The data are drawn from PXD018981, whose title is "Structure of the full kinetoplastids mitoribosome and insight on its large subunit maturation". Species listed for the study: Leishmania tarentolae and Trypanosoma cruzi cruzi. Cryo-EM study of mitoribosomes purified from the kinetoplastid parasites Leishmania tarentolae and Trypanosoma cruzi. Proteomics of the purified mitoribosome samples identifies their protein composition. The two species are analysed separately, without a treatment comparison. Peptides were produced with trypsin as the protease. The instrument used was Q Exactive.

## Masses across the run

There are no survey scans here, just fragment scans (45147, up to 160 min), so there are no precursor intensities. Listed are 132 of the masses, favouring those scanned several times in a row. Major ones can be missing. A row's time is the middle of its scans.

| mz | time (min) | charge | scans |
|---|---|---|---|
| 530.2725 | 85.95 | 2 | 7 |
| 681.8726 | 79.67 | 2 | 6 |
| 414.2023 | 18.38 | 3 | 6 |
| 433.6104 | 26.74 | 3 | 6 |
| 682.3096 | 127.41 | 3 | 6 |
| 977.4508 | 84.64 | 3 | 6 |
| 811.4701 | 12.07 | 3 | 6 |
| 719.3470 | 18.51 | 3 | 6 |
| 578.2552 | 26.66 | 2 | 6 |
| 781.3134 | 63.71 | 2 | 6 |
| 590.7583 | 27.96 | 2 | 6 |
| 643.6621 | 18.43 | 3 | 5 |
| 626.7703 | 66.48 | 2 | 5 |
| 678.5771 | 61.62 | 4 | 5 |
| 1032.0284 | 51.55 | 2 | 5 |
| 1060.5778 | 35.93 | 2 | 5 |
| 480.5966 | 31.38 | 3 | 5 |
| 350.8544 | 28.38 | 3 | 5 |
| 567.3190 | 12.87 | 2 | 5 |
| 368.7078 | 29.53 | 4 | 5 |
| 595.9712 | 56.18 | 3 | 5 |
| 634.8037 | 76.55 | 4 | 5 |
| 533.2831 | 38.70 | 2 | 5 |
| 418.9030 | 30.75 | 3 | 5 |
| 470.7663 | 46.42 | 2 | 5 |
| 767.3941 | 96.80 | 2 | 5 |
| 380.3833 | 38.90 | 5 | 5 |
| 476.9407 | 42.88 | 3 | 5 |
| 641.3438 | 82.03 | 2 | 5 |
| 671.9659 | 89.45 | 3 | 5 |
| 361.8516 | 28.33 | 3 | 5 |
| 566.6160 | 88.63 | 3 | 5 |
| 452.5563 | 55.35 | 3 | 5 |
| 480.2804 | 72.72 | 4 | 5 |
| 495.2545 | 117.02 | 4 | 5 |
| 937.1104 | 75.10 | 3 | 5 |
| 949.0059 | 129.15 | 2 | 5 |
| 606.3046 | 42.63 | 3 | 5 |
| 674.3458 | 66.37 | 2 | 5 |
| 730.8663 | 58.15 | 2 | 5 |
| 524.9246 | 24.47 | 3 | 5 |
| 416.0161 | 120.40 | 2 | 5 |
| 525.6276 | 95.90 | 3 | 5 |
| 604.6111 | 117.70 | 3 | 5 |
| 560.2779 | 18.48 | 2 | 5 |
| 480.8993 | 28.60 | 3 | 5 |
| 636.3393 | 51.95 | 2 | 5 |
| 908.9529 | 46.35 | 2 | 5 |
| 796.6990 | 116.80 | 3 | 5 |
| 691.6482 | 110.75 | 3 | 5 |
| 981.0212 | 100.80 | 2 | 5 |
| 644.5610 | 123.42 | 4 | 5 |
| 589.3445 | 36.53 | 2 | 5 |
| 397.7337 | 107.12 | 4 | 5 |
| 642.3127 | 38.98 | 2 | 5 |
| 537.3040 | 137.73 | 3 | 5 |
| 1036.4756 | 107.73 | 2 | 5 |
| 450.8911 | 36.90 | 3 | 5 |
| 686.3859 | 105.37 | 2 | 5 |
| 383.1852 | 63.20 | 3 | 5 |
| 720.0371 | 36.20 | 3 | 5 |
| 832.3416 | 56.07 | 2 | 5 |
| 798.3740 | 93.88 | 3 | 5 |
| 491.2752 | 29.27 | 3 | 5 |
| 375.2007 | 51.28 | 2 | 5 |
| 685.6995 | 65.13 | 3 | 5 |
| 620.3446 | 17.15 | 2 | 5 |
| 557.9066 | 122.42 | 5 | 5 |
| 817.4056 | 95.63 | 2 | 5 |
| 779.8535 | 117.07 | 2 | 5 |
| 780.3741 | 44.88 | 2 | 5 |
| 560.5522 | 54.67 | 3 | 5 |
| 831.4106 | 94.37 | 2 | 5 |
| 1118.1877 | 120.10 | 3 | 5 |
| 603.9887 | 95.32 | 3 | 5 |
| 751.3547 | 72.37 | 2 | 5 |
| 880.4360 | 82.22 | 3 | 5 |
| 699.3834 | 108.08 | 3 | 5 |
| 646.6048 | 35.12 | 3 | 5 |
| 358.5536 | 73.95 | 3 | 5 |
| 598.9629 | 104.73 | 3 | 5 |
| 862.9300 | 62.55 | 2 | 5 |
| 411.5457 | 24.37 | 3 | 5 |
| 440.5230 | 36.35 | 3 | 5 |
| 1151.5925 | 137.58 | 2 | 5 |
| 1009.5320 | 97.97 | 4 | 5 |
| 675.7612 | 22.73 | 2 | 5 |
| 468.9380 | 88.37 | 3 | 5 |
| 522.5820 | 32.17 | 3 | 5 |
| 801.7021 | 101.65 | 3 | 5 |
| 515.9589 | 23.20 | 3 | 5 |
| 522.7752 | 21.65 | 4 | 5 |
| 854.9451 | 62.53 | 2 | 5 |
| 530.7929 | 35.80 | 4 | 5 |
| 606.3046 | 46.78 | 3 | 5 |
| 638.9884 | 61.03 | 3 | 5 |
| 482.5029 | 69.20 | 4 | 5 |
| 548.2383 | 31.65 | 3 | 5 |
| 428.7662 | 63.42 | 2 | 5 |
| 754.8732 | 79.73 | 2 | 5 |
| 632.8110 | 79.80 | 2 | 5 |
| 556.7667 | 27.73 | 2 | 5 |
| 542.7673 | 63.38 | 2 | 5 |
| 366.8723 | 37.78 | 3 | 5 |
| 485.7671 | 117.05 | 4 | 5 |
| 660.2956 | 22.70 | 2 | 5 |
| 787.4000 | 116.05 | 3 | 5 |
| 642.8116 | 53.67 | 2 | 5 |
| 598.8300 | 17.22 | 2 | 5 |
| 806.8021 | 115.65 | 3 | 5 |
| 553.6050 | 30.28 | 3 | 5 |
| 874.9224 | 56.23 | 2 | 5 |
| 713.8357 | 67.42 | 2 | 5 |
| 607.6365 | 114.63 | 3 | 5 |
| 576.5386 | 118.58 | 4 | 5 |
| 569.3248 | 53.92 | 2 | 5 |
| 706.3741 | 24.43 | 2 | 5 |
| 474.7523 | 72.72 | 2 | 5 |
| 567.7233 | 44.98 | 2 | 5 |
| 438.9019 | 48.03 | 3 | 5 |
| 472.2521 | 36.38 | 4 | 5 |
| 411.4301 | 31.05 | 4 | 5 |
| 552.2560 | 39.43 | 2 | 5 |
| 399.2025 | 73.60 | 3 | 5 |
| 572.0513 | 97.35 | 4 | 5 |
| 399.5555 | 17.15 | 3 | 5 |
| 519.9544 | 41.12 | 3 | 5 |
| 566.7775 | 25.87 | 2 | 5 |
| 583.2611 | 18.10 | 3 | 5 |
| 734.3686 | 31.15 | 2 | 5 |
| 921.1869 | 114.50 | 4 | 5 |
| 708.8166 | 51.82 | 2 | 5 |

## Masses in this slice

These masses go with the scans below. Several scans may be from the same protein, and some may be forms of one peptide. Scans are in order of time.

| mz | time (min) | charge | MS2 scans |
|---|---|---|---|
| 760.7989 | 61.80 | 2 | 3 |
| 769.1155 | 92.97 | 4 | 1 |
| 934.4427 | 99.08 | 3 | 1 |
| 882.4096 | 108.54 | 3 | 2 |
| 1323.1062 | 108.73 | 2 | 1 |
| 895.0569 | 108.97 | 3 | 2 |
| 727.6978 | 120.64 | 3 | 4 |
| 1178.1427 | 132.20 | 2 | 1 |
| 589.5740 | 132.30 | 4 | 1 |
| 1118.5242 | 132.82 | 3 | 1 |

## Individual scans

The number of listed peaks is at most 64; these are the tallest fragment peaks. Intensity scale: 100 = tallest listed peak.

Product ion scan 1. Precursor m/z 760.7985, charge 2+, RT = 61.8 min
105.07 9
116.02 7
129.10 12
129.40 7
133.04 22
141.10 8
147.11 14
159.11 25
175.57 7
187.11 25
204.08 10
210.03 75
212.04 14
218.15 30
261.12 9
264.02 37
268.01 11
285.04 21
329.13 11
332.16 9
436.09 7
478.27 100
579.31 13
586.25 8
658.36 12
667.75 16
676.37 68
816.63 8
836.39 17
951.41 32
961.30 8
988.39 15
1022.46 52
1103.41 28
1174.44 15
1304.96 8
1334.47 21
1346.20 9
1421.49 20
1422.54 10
Match: no peptide assigned

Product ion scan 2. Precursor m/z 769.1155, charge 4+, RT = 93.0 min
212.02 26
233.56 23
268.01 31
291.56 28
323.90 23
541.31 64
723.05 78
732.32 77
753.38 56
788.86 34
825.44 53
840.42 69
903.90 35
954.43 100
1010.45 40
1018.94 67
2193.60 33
Match: DRGVIPDSPVETTELPNESEGSDDTTRR picked at isotope +1 (probable, 90%)
Source protein: Trafficking protein particle complex subunit (C3747_97g160, A0A2V2WI27, Trypanosoma cruzi)
Peak annotations: 954.43 y17^2; 732.32 y13^2; 840.42 b8; 1018.94 y18^2; 541.31 b5; 753.38 b7; 1010.45 y18-NH3^2; 903.90 y16^2; 788.86 y14^2

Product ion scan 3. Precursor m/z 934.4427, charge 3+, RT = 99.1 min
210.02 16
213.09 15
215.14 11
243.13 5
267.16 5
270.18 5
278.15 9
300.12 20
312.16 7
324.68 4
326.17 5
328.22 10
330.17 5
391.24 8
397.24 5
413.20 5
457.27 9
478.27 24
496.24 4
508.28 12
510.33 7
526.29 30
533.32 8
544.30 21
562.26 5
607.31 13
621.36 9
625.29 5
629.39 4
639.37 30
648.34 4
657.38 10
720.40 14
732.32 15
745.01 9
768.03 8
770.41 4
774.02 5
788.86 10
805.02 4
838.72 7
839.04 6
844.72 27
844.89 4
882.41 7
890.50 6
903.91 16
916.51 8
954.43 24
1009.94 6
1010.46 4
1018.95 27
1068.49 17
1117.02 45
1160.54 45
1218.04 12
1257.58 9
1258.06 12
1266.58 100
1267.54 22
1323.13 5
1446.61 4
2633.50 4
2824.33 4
Match: GVIPDSPVETTELPNESEGSDDTTRR (secure, 99%)
Source protein: Trafficking protein particle complex subunit (C3747_97g160, A0A2V2WI27, Trypanosoma cruzi)
Peak annotations: 1266.58 y23^2; 1117.02 y20^2; 1160.54 y21^2; 844.72 y23^3; 1018.95 y18^2; 954.43 y17^2; 300.12 PDS internal; 1068.49 y19^2; 903.91 y16^2; 213.09 PD internal; 732.32 y13^2; 1218.04 y22^2; 1258.06 y23-NH3^2; 215.14 EL-CO internal; 788.86 y14^2; 1257.58 y23-H2O^2; 533.32 y4; 312.16 VET-H2O internal; 882.41 y24^3; 1009.94 y18-H2O^2; 270.18 b3; 330.17 VET internal; 326.17 IPD internal; 562.26 y10^2; 413.20 IPDS internal; 1323.13 y24^2; 243.13 EL internal; 267.16 y4^2; 324.68 y5^2; 648.34 y5; 1446.61 y13-NH3; 496.24 PDSPV internal; 1010.46 y18-NH3^2; 844.89 y15-NH3^2

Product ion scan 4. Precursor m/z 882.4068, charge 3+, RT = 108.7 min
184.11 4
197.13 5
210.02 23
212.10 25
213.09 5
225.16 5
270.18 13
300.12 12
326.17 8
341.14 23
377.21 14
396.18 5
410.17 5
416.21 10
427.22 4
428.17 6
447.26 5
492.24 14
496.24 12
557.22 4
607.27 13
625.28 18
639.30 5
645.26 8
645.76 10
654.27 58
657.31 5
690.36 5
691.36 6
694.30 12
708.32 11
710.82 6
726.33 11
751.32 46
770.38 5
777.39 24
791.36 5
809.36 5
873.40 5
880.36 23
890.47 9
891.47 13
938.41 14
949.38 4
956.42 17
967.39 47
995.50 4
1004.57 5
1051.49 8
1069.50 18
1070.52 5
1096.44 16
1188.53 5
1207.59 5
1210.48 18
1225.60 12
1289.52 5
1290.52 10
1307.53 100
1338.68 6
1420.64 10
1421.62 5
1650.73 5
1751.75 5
Against scan 3, the neutral mass is about 156.11 Da lighter. Shared peaks include that scan's b3. Shifted by that mass, divided by the ion's charge: that scan's y4 to 377.21 (y3 here), y5 to 492.24 (y4 here), y13^2 to 654.27 (y12^2 here), y14^2 to 710.82 (y13^2 here), y23^2 to 1188.53 (y22^2 here).
Match: GVIPDSPVETTELPNESEGSDDTTR (secure, 99%)
Source protein: Trafficking protein particle complex subunit (C3747_97g160, A0A2V2WI27, Trypanosoma cruzi)
Peak annotations: 1307.53 y12; 654.27 y12^2; 967.39 y9; 751.32 y7; 212.10 PN internal; 880.36 y8; 341.14 PNE internal; 1210.48 y11; 625.28 PDSPVE internal; 1096.44 y10; 492.24 y4; 377.21 y3; 270.18 b3; 607.27 y5; 496.24 PDSPV internal; 300.12 PDS internal; 694.30 y6; 1225.60 b12; 1420.64 y13; 645.76 y12-NH3^2; 1290.52 y12-NH3; 326.17 IPD internal; 645.26 y12-H2O^2; 428.17 PNES internal; 710.82 y13^2; 1338.68 b13; 1751.75 y16; 1188.53 y22^2; 213.09 PD internal; 1207.59 b12-H2O; 657.31 PVETTE internal; 197.13 PV internal; 1650.73 y15; 1289.52 y12-H2O; 995.50 b10; 557.22 PNESE internal; 427.22 PVET internal; 184.11 PN-CO internal; 949.38 y9-H2O

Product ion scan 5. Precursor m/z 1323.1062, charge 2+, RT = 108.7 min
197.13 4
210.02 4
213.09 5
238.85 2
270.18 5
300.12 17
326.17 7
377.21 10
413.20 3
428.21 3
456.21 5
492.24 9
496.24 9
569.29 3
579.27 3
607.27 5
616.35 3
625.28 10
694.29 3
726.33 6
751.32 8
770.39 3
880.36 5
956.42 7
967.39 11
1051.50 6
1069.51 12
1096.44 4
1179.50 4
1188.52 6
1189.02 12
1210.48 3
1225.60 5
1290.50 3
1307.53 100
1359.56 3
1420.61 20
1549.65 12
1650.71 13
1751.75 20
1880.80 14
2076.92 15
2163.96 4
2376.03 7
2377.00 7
The same neutral mass as scan 4, at another charge and at about the same time. Shared peaks include that scan's y9, y10, y11, y12, y13, y15, y16 and y22^2.
Match: GVIPDSPVETTELPNESEGSDDTTR (secure, 99%)
Source protein: Trafficking protein particle complex subunit (C3747_97g160, A0A2V2WI27, Trypanosoma cruzi)
Peak annotations: 1307.53 y12; 1751.75 y16; 1420.61 y13; 300.12 PDS internal; 2076.92 y19; 1880.80 y17; 1650.71 y15; 1189.02 y22^2 isotope; 1549.65 y14; 967.39 y9; 625.28 PDSPVE internal; 377.21 y3; 496.24 PDSPV internal; 492.24 y4; 751.32 y7; 2376.03 y22; 326.17 IPD internal; 1188.52 y22^2; 607.27 y5; 213.09 PD internal; 1225.60 b12; 880.36 y8; 270.18 b3; 2163.96 y20; 1096.44 y10; 197.13 PV internal; 569.29 b6; 1210.48 y11; 1290.50 y12-NH3; 413.20 IPDS internal

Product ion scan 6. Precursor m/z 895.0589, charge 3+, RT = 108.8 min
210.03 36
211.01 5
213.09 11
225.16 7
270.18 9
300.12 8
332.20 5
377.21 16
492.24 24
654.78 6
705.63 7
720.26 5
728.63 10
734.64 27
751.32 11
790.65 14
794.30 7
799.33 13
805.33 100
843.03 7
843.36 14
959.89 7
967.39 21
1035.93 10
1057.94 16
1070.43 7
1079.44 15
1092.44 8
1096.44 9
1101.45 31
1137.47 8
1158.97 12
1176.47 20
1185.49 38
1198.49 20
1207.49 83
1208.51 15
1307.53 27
Compared with scan 4, the neutral mass is about 37.96 Da heavier. Shared peaks include that scan's b3, y3, y4, y7, y9, y10 and y12. Shifted by that mass, divided by the ion's charge: that scan's y22^2 to 1207.49.
Match: GVIPDSPVETTELPNESEGSDDTTR + a potassium ion in place of a proton (+37.956 Da) (site open) (probable, 90%)
Source protein: Trafficking protein particle complex subunit (C3747_97g160, A0A2V2WI27, Trypanosoma cruzi)
Peak annotations: 805.33 y22^3; 1207.49 y22^2; 1101.45 y20^2; 1307.53 y12; 492.24 y4; 967.39 y9; 1198.49 y22-H2O^2; 1057.94 y19^2; 377.21 y3; 843.36 y23^3 isotope; 1158.97 y21^2; 213.09 PD internal; 751.32 y7; 1096.44 y10; 270.18 b3; 300.12 PDS internal; 1092.44 y20-H2O^2; 843.03 y23^3; 794.30 y14^2; 959.89 y17^2

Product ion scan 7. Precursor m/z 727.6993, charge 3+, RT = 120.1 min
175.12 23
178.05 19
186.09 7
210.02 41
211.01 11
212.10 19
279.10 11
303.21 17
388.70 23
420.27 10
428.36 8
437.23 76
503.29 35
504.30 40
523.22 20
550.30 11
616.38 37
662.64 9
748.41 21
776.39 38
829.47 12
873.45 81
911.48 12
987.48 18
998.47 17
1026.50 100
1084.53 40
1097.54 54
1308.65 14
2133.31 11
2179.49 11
Match: LRAYPFYDAPNPPEFVER (secure, 99%)
Source protein: Trafficking protein particle complex subunit (C3747_97g160, A0A2V2WI27, Trypanosoma cruzi)
Peak annotations: 1026.50 b8; 873.45 y7; 437.23 y7^2; 1097.54 b9; 1084.53 y9; 776.39 y6; 175.12 y1; 388.70 y6^2; 748.41 b6; 523.22 PFYD internal; 212.10 PN internal; 987.48 y8; 911.48 b7; 279.10 YD internal; 550.30 y4

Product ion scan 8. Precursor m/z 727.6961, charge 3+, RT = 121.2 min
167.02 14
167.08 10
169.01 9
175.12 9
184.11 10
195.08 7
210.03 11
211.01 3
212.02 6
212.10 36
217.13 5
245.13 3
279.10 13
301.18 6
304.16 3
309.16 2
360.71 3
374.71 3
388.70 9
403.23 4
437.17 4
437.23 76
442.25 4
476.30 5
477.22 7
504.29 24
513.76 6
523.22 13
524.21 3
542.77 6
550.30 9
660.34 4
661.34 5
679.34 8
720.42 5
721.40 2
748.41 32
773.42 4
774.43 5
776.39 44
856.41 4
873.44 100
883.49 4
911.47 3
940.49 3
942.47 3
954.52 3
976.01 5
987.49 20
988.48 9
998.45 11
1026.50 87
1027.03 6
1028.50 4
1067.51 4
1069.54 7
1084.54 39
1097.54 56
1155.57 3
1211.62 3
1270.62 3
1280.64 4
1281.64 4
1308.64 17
Same precursor as scan 7. The peaks in common include that scan's y1, y4, y6, y6^2, y7, y7^2, y8 and y9.
Match: LRAYPFYDAPNPPEFVER (secure, 99%)
Source protein: Trafficking protein particle complex subunit (C3747_97g160, A0A2V2WI27, Trypanosoma cruzi)
Peak annotations: 873.44 y7; 1026.50 b8; 437.23 y7^2; 1097.54 b9; 776.39 y6; 1084.54 y9; 212.10 PN internal; 748.41 b6; 504.29 b4; 987.49 y8; 1308.64 b11; 523.22 PFYD internal; 279.10 YD internal; 184.11 PN-CO internal; 550.30 y4; 388.70 y6^2; 175.12 y1; 679.34 y5; 1069.54 a9; 513.76 b8^2; 301.18 b5^2; 542.77 y9^2; 720.42 a6; 217.13 PF-CO internal; 476.30 a4; 1281.64 a11 isotope; 883.49 a7; 1067.51 y9-NH3; 856.41 y7-NH3; 1280.64 a11; 403.23 y3; 911.47 b7; 245.13 PF internal; 1155.57 y10; 304.16 y2; 374.71 b6^2; 309.16 PNP internal

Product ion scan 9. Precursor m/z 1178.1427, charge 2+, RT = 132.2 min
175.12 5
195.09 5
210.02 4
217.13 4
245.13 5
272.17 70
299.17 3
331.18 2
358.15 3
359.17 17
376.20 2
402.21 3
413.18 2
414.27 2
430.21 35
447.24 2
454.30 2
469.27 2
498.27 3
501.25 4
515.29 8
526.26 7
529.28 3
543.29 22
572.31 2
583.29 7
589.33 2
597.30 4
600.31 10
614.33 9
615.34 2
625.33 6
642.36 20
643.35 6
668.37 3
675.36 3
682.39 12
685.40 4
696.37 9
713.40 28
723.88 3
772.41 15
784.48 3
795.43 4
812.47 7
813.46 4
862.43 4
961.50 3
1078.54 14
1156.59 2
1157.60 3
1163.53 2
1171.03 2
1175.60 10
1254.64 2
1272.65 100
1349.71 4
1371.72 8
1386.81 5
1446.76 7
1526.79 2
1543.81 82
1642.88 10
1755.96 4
Match: AVPFNAIVPPPPSIGTDVPVDPR (probable, 90%)
Source protein: Trafficking protein particle complex subunit (C3747_97g160, A0A2V2WI27, Trypanosoma cruzi)
Peak annotations: 1543.81 y15; 272.17 y2; 430.21 PFNA internal; 713.40 b7; 543.29 PFNAI internal; 642.36 PFNAIV internal; 359.17 PFN internal; 772.41 y15^2; 682.39 y6; 600.31 b6; 1642.88 y16; 696.37 b7-NH3; 1446.76 y14; 812.47 b8; 583.29 b6-NH3; 245.13 PF internal; 175.12 y1; 685.40 a7; 1349.71 y13; 217.13 PF-CO internal; 1755.96 y17; 529.28 b5; 675.36 y13^2; 299.17 NAI internal; 784.48 a8; 723.88 y14^2; 1526.79 y15-NH3; 589.33 PPPPSI internal

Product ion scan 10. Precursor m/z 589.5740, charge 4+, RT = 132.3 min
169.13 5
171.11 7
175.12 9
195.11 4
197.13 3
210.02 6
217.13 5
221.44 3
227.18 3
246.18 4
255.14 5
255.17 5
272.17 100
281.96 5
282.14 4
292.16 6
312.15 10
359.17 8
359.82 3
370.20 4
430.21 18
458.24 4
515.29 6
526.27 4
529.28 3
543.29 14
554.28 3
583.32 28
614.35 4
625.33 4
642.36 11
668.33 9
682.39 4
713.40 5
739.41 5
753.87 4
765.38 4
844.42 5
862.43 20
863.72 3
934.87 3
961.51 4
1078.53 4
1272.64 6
The same neutral mass as scan 9, in a different charge state and at about the same time. Recurring here: scan 9's b5, b7, y1, y2 and y6.
Match: AVPFNAIVPPPPSIGTDVPVDPR (probable, 85%); or something else (outside chance, 15%)
Source protein: Trafficking protein particle complex subunit (C3747_97g160, A0A2V2WI27, Trypanosoma cruzi)
Peak annotations: 272.17 y2; 583.32 y5; 430.21 PFNA internal; 543.29 PFNAI internal; 642.36 PFNAIV internal; 312.15 DVP internal; 175.12 y1; 359.17 PFN internal; 171.11 b2; 292.16 y5^2; 169.13 VP-CO internal; 713.40 b7; 255.14 y2-NH3; 682.39 y6; 282.14 PPS internal; 458.24 VPFN internal; 195.11 PP internal; 529.28 b5; 197.13 VP internal

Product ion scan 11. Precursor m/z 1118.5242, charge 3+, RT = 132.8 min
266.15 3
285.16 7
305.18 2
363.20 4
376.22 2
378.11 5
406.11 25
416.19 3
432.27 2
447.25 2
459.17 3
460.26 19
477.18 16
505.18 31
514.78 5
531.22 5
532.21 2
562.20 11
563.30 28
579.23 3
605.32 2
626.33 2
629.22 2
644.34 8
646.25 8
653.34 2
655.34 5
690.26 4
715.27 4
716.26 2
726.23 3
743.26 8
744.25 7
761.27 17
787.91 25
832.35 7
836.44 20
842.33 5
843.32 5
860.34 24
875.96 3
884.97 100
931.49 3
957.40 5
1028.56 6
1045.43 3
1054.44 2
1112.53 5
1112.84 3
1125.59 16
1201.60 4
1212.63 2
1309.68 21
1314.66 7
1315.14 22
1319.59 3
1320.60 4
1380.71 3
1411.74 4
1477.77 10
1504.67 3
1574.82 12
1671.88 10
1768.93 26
Match: no confident match

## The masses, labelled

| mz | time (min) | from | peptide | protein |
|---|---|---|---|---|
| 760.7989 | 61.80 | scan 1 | no label | - |
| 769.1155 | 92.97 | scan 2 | DRGVIPDSPVETTELPNESEGSDDTTRR picked at isotope +1 | Trafficking protein particle complex subunit (A0A2V2WI27) |
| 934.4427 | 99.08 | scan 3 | GVIPDSPVETTELPNESEGSDDTTRR | Trafficking protein particle complex subunit (A0A2V2WI27) |
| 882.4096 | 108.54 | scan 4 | GVIPDSPVETTELPNESEGSDDTTR | Trafficking protein particle complex subunit (A0A2V2WI27) |
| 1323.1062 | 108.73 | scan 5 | GVIPDSPVETTELPNESEGSDDTTR | Trafficking protein particle complex subunit (A0A2V2WI27) |
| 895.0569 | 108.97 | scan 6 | GVIPDSPVETTELPNESEGSDDTTR, carrying a potassium ion in place of a proton (+37.956 Da) at an undetermined site | Trafficking protein particle complex subunit (A0A2V2WI27) |
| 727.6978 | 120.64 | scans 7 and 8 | LRAYPFYDAPNPPEFVER | Trafficking protein particle complex subunit (A0A2V2WI27) |
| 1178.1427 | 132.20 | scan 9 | AVPFNAIVPPPPSIGTDVPVDPR | Trafficking protein particle complex subunit (A0A2V2WI27) |
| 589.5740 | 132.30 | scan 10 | AVPFNAIVPPPPSIGTDVPVDPR | Trafficking protein particle complex subunit (A0A2V2WI27) |
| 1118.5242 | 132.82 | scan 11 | no label | - |

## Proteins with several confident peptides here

- Scans 2, 3, 4, 5, 6, 7, 8, 9 and 10: 5 peptides of Trafficking protein particle complex subunit (C3747_97g160, A0A2V2WI27, Trypanosoma cruzi). These scans cover residues 180-202, 206-223 and 227-254 of its 256 residues.